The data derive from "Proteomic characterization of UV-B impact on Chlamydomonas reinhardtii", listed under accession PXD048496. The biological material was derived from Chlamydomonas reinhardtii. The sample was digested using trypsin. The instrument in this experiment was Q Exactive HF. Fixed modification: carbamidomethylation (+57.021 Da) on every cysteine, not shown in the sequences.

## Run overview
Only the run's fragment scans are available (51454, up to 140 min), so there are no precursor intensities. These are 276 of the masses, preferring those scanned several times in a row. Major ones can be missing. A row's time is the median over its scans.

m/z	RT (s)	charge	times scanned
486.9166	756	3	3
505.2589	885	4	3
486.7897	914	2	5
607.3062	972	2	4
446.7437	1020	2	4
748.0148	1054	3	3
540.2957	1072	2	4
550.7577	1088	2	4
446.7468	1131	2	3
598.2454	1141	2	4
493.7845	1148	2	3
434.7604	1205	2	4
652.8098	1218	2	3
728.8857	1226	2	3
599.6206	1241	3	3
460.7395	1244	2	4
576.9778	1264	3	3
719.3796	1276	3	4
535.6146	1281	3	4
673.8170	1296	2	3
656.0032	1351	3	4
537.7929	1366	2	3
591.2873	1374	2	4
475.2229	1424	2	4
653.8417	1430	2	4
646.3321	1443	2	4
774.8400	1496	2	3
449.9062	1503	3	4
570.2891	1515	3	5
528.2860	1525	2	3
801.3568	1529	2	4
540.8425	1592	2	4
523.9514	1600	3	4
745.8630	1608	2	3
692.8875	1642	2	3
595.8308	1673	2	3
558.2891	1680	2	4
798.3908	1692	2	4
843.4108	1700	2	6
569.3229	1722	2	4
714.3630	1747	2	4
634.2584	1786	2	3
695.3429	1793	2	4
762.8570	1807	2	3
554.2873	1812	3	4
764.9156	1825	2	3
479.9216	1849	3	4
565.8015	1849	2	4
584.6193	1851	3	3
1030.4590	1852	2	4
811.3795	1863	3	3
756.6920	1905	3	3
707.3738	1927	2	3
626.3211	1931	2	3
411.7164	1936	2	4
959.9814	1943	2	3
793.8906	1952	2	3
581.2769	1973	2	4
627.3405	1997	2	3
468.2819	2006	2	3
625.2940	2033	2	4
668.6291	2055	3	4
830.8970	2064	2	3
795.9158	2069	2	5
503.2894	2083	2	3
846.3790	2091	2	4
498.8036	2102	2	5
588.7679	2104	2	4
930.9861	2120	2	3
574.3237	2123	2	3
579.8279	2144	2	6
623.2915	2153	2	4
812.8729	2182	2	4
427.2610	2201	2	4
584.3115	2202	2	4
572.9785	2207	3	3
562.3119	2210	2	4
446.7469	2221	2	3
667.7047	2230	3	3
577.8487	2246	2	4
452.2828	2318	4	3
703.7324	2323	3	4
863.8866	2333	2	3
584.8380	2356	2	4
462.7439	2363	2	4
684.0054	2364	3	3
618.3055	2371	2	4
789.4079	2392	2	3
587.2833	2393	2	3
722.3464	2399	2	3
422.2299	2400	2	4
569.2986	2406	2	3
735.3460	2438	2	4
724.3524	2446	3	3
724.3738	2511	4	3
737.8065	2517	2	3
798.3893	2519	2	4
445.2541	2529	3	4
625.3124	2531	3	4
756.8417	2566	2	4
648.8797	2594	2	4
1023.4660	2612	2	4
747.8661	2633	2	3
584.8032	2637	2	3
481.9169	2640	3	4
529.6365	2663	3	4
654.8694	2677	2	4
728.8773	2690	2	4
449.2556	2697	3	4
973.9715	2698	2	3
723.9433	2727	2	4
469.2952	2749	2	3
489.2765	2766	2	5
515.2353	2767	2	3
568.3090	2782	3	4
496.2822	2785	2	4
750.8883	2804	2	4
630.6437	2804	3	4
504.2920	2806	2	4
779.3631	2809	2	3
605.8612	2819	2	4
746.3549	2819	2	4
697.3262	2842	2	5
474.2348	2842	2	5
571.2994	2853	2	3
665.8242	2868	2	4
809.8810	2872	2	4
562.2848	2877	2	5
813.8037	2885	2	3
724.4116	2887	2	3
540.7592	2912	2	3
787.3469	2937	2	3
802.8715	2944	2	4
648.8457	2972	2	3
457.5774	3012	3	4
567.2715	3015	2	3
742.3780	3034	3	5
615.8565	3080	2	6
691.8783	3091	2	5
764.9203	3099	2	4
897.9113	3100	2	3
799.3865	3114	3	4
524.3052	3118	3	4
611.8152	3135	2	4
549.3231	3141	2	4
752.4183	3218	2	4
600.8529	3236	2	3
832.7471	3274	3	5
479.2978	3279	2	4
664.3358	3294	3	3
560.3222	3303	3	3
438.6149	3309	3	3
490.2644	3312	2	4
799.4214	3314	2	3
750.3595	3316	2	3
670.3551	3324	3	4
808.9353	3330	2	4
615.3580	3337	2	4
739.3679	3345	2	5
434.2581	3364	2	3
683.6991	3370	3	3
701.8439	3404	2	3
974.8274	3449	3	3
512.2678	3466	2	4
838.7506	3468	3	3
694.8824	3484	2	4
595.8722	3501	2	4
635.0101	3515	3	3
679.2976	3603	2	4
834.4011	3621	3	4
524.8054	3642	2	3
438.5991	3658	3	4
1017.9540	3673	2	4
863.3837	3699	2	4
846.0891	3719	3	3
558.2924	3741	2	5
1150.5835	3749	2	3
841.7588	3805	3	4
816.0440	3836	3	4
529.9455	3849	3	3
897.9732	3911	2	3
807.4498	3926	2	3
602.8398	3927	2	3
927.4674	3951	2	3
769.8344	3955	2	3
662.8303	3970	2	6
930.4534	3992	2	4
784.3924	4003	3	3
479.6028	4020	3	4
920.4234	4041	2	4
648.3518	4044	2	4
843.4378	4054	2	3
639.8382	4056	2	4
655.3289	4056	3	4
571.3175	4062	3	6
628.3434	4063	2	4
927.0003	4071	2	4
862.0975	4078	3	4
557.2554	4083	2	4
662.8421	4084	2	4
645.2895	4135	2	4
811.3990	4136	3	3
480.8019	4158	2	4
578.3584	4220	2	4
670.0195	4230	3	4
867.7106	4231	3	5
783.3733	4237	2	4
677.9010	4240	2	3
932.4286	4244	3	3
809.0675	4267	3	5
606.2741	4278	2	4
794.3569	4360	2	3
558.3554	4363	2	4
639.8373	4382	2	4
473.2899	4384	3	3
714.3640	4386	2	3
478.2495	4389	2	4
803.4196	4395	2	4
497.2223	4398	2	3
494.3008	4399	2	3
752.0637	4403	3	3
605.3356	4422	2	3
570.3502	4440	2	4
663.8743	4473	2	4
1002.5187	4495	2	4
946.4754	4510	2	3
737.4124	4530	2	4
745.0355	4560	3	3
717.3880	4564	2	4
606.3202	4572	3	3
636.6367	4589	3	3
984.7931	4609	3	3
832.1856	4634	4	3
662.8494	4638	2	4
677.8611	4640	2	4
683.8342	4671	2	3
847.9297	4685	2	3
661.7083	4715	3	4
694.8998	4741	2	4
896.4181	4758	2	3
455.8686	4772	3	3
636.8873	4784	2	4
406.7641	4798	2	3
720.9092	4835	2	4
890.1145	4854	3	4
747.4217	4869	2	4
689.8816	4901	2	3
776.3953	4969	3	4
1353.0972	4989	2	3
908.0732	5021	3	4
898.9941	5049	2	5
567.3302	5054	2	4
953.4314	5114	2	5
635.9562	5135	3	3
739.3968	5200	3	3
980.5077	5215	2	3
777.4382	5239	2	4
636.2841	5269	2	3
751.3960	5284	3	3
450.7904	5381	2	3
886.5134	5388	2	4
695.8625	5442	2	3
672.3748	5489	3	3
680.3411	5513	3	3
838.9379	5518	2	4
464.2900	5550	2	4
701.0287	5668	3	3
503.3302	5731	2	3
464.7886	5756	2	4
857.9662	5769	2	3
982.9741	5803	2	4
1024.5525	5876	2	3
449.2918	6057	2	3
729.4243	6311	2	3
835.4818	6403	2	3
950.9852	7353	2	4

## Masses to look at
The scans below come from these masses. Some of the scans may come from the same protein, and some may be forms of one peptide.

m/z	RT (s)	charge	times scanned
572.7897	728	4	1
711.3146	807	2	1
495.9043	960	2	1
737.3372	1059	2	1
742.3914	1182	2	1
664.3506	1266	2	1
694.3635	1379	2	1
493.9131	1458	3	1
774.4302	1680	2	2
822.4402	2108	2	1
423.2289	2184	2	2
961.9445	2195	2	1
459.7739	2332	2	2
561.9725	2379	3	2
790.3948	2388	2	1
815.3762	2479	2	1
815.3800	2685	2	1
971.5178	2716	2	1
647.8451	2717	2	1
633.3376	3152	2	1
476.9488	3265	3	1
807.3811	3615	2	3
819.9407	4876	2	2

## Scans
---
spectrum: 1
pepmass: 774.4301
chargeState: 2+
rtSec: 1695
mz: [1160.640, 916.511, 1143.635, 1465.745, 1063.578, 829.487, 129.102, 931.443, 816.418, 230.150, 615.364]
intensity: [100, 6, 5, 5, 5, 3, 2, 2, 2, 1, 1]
Sequences that fit:
  GTTKPFSTLQAAVAR - probable, 90%
Source protein: Dihydrolipoamide acetyltransferase component of pyruvate dehydrogenase complex (CHLRE_03g158900v5, A0A2K3DW88)
What each peak is: {"internal-TK": 230.150, "y6": 615.364, "y8": 829.487, "y9": 916.511, "y10": 1063.578, "y11-17": 1143.635, "y11": 1160.640}

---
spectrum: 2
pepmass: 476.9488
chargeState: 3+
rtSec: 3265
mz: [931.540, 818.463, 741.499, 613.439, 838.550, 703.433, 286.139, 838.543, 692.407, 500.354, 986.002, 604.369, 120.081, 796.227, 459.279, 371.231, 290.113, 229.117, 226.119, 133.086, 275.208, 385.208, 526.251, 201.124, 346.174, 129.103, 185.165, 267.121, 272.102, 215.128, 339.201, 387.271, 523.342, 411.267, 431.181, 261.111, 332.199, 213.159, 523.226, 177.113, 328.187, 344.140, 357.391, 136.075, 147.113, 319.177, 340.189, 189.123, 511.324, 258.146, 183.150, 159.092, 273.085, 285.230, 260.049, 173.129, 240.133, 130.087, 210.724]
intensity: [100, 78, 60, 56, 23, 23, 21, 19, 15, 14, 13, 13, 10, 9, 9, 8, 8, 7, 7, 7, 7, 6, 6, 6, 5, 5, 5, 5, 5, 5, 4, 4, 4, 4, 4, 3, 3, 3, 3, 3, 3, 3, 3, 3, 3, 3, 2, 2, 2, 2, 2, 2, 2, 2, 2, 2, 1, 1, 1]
Sequences that fit:
  LGDLVLDVESLKK - secure, 98%
Source protein: ABC transporter domain-containing protein (CHLRE_07g335400v5, A8JCJ9)
What each peak is: {"y1-18": 129.103, "y1-17": 130.087, "y1": 147.113, "a3": 258.146, "y2": 275.208, "b3": 286.139, "internal-DLV": 328.187, "internal-GDLV": 385.208, "y5": 604.369, "y6": 703.433, "y7": 818.463, "y8": 931.540}

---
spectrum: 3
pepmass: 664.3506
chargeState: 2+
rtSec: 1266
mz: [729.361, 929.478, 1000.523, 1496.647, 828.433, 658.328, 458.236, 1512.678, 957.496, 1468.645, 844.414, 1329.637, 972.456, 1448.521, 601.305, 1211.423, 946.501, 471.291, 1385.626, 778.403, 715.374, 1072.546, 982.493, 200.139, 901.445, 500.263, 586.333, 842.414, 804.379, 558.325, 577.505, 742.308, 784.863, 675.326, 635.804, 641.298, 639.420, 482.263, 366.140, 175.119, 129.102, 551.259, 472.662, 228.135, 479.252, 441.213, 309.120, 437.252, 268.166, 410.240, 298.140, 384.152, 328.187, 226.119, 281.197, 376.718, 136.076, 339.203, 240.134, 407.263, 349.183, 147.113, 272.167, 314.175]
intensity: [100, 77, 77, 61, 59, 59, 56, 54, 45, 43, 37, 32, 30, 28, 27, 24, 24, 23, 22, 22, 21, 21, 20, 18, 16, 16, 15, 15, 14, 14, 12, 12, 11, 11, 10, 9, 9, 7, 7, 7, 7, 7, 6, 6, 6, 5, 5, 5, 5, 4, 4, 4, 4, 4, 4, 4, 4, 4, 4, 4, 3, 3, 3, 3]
Sequences that fit:
  VDLATVAGTGPNGR - secure, 99%
Source protein: Dihydrolipoamide acetyltransferase component of pyruvate dehydrogenase complex (CHLRE_03g158900v5, A0A2K3DW88)
What each peak is: {"y1": 175.119, "internal-VAG": 228.135, "b3": 328.187, "b5-18": 482.263, "b5": 500.263, "y6": 601.305, "y7-17": 641.298, "y7": 658.328, "y8": 729.361, "b9": 828.433, "y10": 929.478, "y11-18": 982.493, "y11": 1000.523}

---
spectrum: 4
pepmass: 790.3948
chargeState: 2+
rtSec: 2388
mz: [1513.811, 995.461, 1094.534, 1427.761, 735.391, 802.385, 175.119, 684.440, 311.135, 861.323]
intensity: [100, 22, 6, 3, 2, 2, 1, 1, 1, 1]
Sequences that fit:
  LGDTVVPMYVDQSR - uncertain, 60%
  other - uncertain, 40%
Source protein: ABC transporter domain-containing protein (CHLRE_07g335400v5, A8JCJ9), if the peptide is right
What each peak is: {"y1": 175.119, "y8": 995.461, "y9": 1094.534}

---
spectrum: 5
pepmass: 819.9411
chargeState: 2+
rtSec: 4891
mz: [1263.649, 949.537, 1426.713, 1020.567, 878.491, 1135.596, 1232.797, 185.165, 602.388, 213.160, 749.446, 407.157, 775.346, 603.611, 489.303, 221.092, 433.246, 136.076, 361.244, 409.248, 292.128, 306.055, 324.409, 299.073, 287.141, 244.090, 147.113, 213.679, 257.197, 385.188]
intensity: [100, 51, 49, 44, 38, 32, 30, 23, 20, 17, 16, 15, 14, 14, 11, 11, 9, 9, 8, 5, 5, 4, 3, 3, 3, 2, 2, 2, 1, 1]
Sequences that fit:
  IVYGADAAEFLQTLK - secure, 99%
Source protein: Dihydrolipoamide acetyltransferase component of pyruvate dehydrogenase complex (CHLRE_03g158900v5, A0A2K3DW88)
What each peak is: {"immonium Y": 136.076, "y1": 147.113, "a2": 185.165, "b2": 213.160, "internal-YG": 221.092, "internal-YGA": 292.128, "y3": 361.244, "internal-YGAD": 407.157, "b4": 433.246, "y4": 489.303, "y5": 602.388, "y6": 749.446, "y7": 878.491, "y8": 949.537, "y9": 1020.567, "y10": 1135.596, "y12": 1263.649, "y13": 1426.713}

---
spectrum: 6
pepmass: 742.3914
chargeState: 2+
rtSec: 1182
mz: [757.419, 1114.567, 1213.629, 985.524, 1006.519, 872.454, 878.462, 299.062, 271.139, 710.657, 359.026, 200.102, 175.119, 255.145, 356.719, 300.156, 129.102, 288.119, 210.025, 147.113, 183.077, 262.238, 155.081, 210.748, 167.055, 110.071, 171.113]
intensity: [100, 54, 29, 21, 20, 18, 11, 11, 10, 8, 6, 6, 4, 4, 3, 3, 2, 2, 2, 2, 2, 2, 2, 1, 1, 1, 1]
Sequences that fit:
  AQAVELDPEDKLR - secure, 99%
Source protein: Photosystem-II repair protein (REP27, A1YSB4)
What each peak is: {"internal-AV": 171.113, "y1": 175.119, "b2-17": 183.077, "b2": 200.102, "b3": 271.139, "internal-AVE": 300.156, "y6": 757.419, "y7": 872.454, "y8": 985.524, "y9": 1114.567, "y10": 1213.629}

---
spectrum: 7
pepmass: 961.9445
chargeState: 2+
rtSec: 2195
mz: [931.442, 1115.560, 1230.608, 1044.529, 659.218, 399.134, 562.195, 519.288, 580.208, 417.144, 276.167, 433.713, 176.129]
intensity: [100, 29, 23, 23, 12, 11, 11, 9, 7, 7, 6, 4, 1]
Sequences that fit:
  [Gln->pyro-Glu]-QAM[Oxidation]SYIDAIPAEDKDTR - secure, 99%
Source protein: PCI domain-containing protein (CHLRE_14g632775v5, A0A2K3CYU3)
What each peak is: {"y2": 276.167, "b4-18": 399.134, "b4": 417.144, "y4": 519.288, "b5-18": 562.195, "b5": 580.208, "y8": 931.442, "y9": 1044.529, "y10": 1115.560, "y11": 1230.608}

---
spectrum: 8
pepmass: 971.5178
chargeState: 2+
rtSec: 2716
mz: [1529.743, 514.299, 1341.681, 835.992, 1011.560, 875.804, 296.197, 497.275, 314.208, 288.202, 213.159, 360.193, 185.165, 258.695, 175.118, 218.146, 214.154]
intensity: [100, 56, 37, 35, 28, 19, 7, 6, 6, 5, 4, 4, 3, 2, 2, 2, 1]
Sequences that fit:
  IVTVSTDSQGNVNIPELR - probable, 90%
Source protein: Glycine cleavage system P protein (CHLRE_12g534800v5, A8IVM9)
What each peak is: {"y1": 175.118, "a2": 185.165, "b2": 213.159, "y2": 288.202, "b3-18": 296.197, "b3": 314.208, "y4-17": 497.275, "y4": 514.299, "y9": 1011.560, "y12": 1341.681, "y14": 1529.743}

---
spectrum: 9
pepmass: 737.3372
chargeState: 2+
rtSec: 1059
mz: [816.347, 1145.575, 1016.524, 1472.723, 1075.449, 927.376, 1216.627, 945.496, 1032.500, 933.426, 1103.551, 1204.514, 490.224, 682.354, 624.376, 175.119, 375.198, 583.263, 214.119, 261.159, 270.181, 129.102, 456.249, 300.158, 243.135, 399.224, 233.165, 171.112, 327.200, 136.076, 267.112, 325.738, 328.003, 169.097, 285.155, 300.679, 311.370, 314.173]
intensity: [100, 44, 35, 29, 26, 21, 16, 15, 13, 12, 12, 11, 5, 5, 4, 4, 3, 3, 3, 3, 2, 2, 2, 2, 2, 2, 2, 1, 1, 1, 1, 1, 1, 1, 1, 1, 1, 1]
Sequences that fit:
  VGLEMQPNDDEAR - secure, 99%
Source protein: Photosystem-II repair protein (REP27, A1YSB4)
What each peak is: {"a2": 129.102, "internal-GL": 171.112, "y1": 175.119, "internal-LE": 243.135, "b3": 270.181, "internal-GLE": 300.158, "y3": 375.198, "b4": 399.224, "y4": 490.224, "y7": 816.347, "y8-17": 927.376, "y9": 1075.449}

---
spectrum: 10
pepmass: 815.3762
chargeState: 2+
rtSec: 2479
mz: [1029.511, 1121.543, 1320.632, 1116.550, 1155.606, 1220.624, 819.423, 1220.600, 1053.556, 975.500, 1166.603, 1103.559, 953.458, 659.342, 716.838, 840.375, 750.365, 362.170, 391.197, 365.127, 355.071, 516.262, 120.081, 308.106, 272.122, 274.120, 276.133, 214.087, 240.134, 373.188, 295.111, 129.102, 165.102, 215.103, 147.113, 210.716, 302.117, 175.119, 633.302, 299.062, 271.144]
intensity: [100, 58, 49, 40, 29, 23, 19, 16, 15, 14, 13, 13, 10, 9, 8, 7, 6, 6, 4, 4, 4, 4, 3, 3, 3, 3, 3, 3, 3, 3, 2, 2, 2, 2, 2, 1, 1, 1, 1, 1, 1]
Sequences that fit:
  DVFM[Oxidation]PALSSTMTEGK - probable, 90%
Source protein: Dihydrolipoamide acetyltransferase component of pyruvate dehydrogenase complex (CHLRE_03g158900v5, A0A2K3DW88)
What each peak is: {"immonium F": 120.081, "y1-18": 129.102, "y1": 147.113, "b2": 215.103, "b3": 362.170, "y8": 840.375, "y9": 953.458, "y11": 1121.543}

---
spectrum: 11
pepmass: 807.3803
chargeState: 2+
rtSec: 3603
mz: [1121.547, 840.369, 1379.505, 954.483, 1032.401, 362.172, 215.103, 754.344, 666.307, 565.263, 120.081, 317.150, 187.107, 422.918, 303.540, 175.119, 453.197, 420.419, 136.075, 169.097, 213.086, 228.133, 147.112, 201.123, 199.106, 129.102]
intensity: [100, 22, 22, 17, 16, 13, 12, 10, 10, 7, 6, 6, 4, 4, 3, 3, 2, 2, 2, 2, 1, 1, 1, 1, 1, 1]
Against scan 10, this peptide measures about 15.99 Da lighter. The peaks in common include scan 10's b2, b3, y1, y8 and y11.
Sequences that fit:
  DVFMPALSSTMTEGK - secure, 99%
Source protein: Dihydrolipoamide acetyltransferase component of pyruvate dehydrogenase complex (CHLRE_03g158900v5, A0A2K3DW88)
What each peak is: {"immonium F": 120.081, "y1-18": 129.102, "y1": 147.112, "internal-PA": 169.097, "a2": 187.107, "internal-LS": 201.123, "b2": 215.103, "b3": 362.172, "y5": 565.263, "y6": 666.307, "y8": 840.369, "y11": 1121.547}

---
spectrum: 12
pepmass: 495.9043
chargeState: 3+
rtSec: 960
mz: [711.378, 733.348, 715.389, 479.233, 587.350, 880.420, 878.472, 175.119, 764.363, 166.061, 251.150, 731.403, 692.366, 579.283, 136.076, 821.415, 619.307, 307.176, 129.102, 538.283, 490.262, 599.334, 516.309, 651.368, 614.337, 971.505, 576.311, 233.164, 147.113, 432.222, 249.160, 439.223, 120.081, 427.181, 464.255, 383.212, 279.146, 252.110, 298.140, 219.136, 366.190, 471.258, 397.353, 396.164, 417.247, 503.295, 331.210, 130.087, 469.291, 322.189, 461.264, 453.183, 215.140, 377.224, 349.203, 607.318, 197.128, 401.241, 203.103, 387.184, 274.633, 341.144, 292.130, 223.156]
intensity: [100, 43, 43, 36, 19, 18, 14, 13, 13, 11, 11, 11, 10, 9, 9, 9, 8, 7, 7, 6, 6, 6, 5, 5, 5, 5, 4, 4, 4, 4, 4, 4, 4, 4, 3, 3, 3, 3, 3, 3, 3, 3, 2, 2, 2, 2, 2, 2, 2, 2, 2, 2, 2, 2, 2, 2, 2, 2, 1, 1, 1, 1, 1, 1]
Sequences that fit:
  HNSGTPAEIDSMVK - probable, 90%
Source protein: Glycine cleavage system P protein (CHLRE_12g534800v5, A8IVM9)
What each peak is: {"y1-18": 129.102, "y1-17": 130.087, "y1": 147.113, "b2": 252.110, "y3": 377.224, "b4": 396.164, "y4": 464.255, "y5": 579.283, "y6": 692.366, "y7": 821.415}

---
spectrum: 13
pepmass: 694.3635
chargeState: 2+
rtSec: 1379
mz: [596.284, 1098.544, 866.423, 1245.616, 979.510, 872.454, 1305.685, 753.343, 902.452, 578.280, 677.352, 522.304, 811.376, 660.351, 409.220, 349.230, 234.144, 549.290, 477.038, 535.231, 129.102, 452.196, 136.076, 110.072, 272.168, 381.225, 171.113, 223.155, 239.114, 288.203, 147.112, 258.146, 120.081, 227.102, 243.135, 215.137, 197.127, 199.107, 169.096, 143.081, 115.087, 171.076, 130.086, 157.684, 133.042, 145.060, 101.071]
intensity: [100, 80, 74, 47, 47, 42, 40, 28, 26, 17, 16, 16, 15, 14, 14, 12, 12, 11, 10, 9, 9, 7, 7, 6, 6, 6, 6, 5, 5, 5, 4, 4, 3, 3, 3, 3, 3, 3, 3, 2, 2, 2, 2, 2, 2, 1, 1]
Sequences that fit:
  VATHILAFEGDSK - secure, 99%
Source protein: ABC transporter domain-containing protein (CHLRE_07g335400v5, A8JCJ9)
What each peak is: {"immonium H": 110.072, "immonium F": 120.081, "y1-18": 129.102, "y1-17": 130.086, "y1": 147.112, "b2": 171.113, "y2": 234.144, "internal-TH": 239.114, "a4": 381.225, "b4": 409.220, "b5": 522.304, "y5": 535.231, "y7": 753.343, "y8": 866.423, "y9": 979.510, "y10-18": 1098.544}

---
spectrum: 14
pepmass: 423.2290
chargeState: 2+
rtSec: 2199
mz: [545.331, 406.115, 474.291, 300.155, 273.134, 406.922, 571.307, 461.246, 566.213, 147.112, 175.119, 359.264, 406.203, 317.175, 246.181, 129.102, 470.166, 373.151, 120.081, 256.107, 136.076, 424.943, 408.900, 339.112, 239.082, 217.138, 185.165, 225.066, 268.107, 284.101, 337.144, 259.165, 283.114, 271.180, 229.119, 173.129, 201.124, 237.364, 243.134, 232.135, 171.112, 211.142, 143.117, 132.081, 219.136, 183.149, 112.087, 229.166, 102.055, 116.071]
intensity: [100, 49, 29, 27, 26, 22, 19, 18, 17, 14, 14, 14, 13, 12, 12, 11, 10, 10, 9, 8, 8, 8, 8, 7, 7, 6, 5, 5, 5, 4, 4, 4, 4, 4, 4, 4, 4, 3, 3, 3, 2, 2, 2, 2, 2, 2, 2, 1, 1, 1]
Sequences that fit:
  NWADLVK - secure, 99%
Source protein: Dihydrolipoamide acetyltransferase component of pyruvate dehydrogenase complex (CHLRE_03g158900v5, A0A2K3DW88)
What each peak is: {"y1-18": 129.102, "y1": 147.112, "y2": 246.181, "a2": 273.134, "b2-17": 284.101, "internal-ADL": 300.155, "y3": 359.264, "internal-WAD": 373.151, "b4-17": 470.166, "y4": 474.291, "y5": 545.331}

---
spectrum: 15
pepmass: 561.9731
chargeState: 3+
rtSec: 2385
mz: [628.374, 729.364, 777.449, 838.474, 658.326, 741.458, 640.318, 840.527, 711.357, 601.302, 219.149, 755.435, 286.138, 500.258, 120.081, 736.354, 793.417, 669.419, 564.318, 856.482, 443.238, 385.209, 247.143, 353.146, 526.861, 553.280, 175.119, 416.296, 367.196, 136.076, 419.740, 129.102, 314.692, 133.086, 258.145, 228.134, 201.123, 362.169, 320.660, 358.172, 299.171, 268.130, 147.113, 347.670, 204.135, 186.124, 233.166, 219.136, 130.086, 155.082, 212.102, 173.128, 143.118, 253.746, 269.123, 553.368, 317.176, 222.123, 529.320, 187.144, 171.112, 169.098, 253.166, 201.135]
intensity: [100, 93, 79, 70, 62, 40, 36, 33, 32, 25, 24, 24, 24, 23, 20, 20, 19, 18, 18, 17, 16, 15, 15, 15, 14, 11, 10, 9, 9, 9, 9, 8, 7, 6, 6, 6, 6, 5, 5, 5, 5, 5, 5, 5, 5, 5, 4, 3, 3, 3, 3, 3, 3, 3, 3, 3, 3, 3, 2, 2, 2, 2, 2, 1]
Compared with scan 3, this peptide measures about 356.21 Da heavier. The peaks in common include scan 3's y1, y6, y7 and y8. Moved by the same mass: scan 3's b5 to 856.482 (b8 here).
Sequences that fit:
  DLKVDLATVAGTGPNGR - secure, 99%
Source protein: Dihydrolipoamide acetyltransferase component of pyruvate dehydrogenase complex (CHLRE_03g158900v5, A0A2K3DW88)
What each peak is: {"internal-VA-28": 143.118, "internal-GP": 155.082, "internal-VA": 171.112, "y1": 175.119, "a2": 201.123, "internal-PN": 212.102, "y4^2": 222.123, "internal-VAG": 228.134, "internal-GPN": 269.123, "y7-18^2": 320.660, "b8-18^2": 419.740, "y4": 443.238, "y5": 500.258, "y6": 601.302, "y7-18": 640.318, "y7": 658.326, "y8-18": 711.357, "y8": 729.364, "b7": 755.435, "b8-18": 838.474, "b8": 856.482}

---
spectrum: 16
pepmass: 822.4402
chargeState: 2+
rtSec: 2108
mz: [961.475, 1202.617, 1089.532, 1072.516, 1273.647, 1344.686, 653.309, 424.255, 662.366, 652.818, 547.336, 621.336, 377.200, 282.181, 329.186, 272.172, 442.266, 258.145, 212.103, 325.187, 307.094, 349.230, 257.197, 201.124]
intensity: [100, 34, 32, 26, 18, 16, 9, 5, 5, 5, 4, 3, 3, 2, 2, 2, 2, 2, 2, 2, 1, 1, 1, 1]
Sequences that fit:
  ISVAALQPSDDFKPR - secure, 99%
Source protein: Glycine cleavage system P protein (CHLRE_12g534800v5, A8IVM9)
What each peak is: {"b2": 201.124, "internal-SVA": 258.145, "y2": 272.172, "b3-18": 282.181, "b5-18": 424.255, "b5": 442.266, "y4": 547.336, "y5": 662.366, "y8": 961.475, "y9-17": 1072.516, "y9": 1089.532, "y10": 1202.617, "y11": 1273.647, "y12": 1344.686}

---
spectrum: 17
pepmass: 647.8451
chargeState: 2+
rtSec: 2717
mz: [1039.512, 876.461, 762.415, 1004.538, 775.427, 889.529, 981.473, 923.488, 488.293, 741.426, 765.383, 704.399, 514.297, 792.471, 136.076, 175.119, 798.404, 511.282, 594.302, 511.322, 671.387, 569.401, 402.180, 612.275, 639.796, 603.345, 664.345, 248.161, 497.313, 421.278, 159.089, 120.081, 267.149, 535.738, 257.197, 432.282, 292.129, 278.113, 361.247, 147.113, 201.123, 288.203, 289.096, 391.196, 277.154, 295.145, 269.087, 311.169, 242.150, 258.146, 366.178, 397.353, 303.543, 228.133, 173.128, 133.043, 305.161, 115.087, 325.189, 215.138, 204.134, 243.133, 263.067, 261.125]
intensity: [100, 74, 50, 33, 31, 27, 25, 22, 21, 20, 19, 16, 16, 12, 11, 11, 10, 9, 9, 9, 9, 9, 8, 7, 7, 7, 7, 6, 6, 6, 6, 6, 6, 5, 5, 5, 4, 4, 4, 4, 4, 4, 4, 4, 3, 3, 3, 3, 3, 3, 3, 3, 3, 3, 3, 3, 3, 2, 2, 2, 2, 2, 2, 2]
Sequences that fit:
  AALYNLGCALTK - secure, 99%
Source protein: Photosystem-II repair protein (REP27, A1YSB4)
What each peak is: {"a2": 115.087, "immonium C(cam)": 133.043, "immonium Y": 136.076, "y1": 147.113, "y2": 248.161, "internal-GCA": 289.096, "y3": 361.247, "internal-LYN": 391.196, "internal-LGCA": 402.180, "y4": 432.282, "y7": 762.415, "y8": 876.461}

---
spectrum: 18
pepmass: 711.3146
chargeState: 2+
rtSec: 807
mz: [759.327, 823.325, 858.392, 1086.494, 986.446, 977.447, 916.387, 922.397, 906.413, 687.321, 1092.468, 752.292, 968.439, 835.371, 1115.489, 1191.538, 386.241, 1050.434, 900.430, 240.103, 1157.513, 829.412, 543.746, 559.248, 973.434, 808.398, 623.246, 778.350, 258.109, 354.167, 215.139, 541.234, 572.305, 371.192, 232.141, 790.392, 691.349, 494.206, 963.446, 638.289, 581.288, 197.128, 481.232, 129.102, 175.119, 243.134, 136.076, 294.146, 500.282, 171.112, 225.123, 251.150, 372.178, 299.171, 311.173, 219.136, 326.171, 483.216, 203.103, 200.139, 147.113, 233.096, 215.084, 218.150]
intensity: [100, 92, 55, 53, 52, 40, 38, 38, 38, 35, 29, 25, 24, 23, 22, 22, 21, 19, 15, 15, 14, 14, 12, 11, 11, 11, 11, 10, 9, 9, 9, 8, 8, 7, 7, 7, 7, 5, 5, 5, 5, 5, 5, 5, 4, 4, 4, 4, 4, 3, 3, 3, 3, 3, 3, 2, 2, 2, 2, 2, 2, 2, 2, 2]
Sequences that fit:
  ELEQVAEEM[Oxidation]DGR - secure, 99%
Source protein: Uncharacterized protein (CHLRE_02g142800v5, A8J0Q8)
What each peak is: {"y1": 175.119, "a2": 215.139, "b2-18": 225.123, "y2": 232.141, "b2": 243.134, "internal-QVA": 299.171, "b3-18": 354.167, "internal-LEQ": 371.192, "b3": 372.178, "b4-17": 483.216, "y4": 494.206, "y5-64": 559.248, "b5-18": 581.288, "y5": 623.246, "y11-17^2": 638.289, "y6": 752.292, "y7-64": 759.327, "y7": 823.325, "y8-64": 858.392, "y8": 922.397}

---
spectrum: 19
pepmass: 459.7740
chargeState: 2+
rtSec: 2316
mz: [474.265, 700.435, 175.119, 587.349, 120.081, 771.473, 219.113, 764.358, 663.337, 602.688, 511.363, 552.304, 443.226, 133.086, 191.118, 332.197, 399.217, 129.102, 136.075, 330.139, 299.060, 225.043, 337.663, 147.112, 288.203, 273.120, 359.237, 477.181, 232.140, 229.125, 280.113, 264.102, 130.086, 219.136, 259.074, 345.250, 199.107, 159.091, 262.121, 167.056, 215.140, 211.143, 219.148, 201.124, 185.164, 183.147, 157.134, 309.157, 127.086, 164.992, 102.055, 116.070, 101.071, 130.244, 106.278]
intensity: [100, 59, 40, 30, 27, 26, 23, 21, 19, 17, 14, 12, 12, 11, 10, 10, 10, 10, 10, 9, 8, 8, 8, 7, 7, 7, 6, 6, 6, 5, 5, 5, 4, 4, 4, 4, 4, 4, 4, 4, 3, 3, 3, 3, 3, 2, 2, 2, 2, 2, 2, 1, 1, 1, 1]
Sequences that fit:
  FALLPTTR - favoured, 70%
  AFLIDAIR - outside chance, 10%
  other - outside chance, 20%
More than one sequence is compatible with the scan.
Source protein: PsbP C-terminal domain-containing protein (CHLRE_07g328200v5, A8IHH9), if the peptide is right
What each peak is (best match): {"immonium F": 120.081, "y1": 175.119, "a2": 191.118, "internal-PT": 199.107, "internal-LP": 211.143, "b2": 219.113, "y4-17^2": 229.125, "b3": 332.197, "y4": 474.265, "y5": 587.349, "y6": 700.435, "y7": 771.473}

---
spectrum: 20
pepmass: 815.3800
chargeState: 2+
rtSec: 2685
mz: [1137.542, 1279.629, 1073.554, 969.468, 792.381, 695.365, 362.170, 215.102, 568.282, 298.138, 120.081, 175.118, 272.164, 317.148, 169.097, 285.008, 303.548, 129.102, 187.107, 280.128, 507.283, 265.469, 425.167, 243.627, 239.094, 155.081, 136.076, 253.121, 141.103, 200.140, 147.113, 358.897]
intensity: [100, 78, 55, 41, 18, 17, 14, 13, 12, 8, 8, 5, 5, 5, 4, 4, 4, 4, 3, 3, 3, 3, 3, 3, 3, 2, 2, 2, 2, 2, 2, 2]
The same precursor as scan 10, but 3 min later. A modification may sit on another residue here, which would move the fragments between the two sites. Recurring here: scan 10's b2, b3 and y1.
Sequences that fit:
  DVFMPALSSTM[Oxidation]TEGK - probable, 90%
Source protein: Dihydrolipoamide acetyltransferase component of pyruvate dehydrogenase complex (CHLRE_03g158900v5, A0A2K3DW88)
What each peak is: {"immonium F": 120.081, "y1-18": 129.102, "internal-PA-28": 141.103, "y1": 147.113, "internal-PA": 169.097, "a2": 187.107, "b2": 215.102, "b3": 362.170, "y11": 1137.542}

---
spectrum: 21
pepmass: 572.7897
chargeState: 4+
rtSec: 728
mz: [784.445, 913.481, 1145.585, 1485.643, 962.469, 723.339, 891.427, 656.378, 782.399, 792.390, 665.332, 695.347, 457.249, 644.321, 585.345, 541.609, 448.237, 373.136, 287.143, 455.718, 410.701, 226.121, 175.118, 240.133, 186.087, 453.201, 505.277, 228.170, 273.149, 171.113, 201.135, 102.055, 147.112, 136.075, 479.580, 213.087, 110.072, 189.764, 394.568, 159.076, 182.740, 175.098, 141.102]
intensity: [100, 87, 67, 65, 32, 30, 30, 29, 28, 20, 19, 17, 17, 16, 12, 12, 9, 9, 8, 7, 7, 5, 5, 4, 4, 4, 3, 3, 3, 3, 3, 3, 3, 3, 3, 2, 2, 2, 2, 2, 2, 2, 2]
Sequences that fit:
  GAGEPERGPGEPAAVEGAAGRPAGK - probable, 90%
Source protein: Uncharacterized protein (CHLRE_09g386875v5, A0A2K3DDS6)
What each peak is: {"immonium E": 102.055, "y1": 147.112, "b3": 186.087, "internal-PAA": 240.133, "y10-18^2": 448.237, "y10^2": 457.249, "y6": 585.345, "y7": 656.378, "y9": 784.445, "y10": 913.481}

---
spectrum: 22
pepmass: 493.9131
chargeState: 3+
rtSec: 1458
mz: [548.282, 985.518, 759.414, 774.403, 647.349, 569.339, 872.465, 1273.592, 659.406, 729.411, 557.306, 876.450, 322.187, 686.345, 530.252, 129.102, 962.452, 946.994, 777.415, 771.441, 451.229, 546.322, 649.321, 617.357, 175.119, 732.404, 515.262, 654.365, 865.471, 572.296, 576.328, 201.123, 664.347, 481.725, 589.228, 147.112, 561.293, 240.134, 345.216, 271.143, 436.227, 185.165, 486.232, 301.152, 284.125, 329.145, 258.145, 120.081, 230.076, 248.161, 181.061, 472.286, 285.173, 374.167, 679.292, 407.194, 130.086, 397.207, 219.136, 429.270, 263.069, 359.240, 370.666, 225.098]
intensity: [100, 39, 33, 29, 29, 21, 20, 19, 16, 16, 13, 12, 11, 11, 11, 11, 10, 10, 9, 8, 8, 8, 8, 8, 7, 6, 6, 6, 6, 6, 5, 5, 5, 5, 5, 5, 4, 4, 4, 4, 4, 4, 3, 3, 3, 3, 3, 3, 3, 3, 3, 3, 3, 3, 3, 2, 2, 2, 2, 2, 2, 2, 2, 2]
Sequences that fit:
  NM[Oxidation]NESLKVPEFR - probable, 90%
Source protein: Dihydrolipoamide acetyltransferase component of pyruvate dehydrogenase complex (CHLRE_03g158900v5, A0A2K3DW88)
What each peak is: {"immonium F": 120.081, "y1": 175.119, "y2": 322.187, "y3": 451.229, "y4": 548.282, "y5": 647.349}

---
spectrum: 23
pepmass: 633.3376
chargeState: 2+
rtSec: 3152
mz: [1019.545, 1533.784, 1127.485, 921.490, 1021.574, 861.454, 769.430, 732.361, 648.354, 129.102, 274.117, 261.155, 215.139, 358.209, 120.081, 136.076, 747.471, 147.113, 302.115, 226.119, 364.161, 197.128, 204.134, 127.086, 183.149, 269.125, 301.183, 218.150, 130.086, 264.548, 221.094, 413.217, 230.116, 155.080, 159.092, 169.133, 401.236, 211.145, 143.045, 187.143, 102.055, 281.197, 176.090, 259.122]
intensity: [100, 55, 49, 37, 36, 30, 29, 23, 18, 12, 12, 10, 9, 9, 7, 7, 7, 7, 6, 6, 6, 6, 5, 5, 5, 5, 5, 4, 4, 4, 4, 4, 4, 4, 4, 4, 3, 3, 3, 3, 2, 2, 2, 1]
Sequences that fit: no reliable match

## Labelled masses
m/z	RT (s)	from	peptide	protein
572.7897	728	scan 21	GAGEPERGPGEPAAVEGAAGRPAGK	Uncharacterized protein (A0A2K3DDS6)
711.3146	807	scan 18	ELEQVAEEM[Oxidation]DGR	Uncharacterized protein (A8J0Q8)
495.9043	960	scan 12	HNSGTPAEIDSMVK	Glycine cleavage system P protein (A8IVM9)
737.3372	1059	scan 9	VGLEMQPNDDEAR	REP27
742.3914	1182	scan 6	AQAVELDPEDKLR	REP27
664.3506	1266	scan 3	VDLATVAGTGPNGR	Dihydrolipoamide acetyltransferase component of pyruvate dehydrogenase complex (A0A2K3DW88)
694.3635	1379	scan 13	VATHILAFEGDSK	ABC transporter domain-containing protein (A8JCJ9)
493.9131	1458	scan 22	NM[Oxidation]NESLKVPEFR	Dihydrolipoamide acetyltransferase component of pyruvate dehydrogenase complex (A0A2K3DW88)
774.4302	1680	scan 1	GTTKPFSTLQAAVAR	Dihydrolipoamide acetyltransferase component of pyruvate dehydrogenase complex (A0A2K3DW88)
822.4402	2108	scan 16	ISVAALQPSDDFKPR	Glycine cleavage system P protein (A8IVM9)
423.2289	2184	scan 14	NWADLVK	Dihydrolipoamide acetyltransferase component of pyruvate dehydrogenase complex (A0A2K3DW88)
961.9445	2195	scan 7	[Gln->pyro-Glu]-QAM[Oxidation]SYIDAIPAEDKDTR	PCI domain-containing protein (A0A2K3CYU3)
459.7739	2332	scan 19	FALLPTTR (uncertain)	PsbP C-terminal domain-containing protein (A8IHH9), if the peptide is right
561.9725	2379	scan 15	DLKVDLATVAGTGPNGR	Dihydrolipoamide acetyltransferase component of pyruvate dehydrogenase complex (A0A2K3DW88)
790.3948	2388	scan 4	LGDTVVPMYVDQSR (uncertain)	ABC transporter domain-containing protein (A8JCJ9), if the peptide is right
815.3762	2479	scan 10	DVFM[Oxidation]PALSSTMTEGK	Dihydrolipoamide acetyltransferase component of pyruvate dehydrogenase complex (A0A2K3DW88)
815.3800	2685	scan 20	DVFMPALSSTM[Oxidation]TEGK	Dihydrolipoamide acetyltransferase component of pyruvate dehydrogenase complex (A0A2K3DW88)
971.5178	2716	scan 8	IVTVSTDSQGNVNIPELR	Glycine cleavage system P protein (A8IVM9)
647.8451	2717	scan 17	AALYNLGCALTK	REP27
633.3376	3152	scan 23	unknown	-
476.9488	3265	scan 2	LGDLVLDVESLKK	ABC transporter domain-containing protein (A8JCJ9)
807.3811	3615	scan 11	DVFMPALSSTMTEGK	Dihydrolipoamide acetyltransferase component of pyruvate dehydrogenase complex (A0A2K3DW88)
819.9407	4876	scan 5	IVYGADAAEFLQTLK	Dihydrolipoamide acetyltransferase component of pyruvate dehydrogenase complex (A0A2K3DW88)

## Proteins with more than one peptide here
- Scans 1, 3, 5, 10, 11, 14, 15, 20 and 22: 7 peptides of Dihydrolipoamide acetyltransferase component of pyruvate dehydrogenase complex (CHLRE_03g158900v5, A0A2K3DW88). These scans cover residues 36-50, 198-214, 271-297, 388-394 and 469-483 of its 494 residues.
- Scans 2 and 13: 2 peptides of ABC transporter domain-containing protein (CHLRE_07g335400v5, A8JCJ9). These scans cover residues 412-424 and 600-612 of its 647 residues. Scan 4 may belong here too.
- Scans 6, 9 and 17: 3 peptides of Photosystem-II repair protein (REP27, A1YSB4). These scans cover residues 84-108 and 318-330 of its 449 residues.
- Scans 8, 12 and 16: 3 peptides of Glycine cleavage system P protein (CHLRE_12g534800v5, A8IVM9). These scans cover residues 69-97 and 686-703 of its 1039 residues.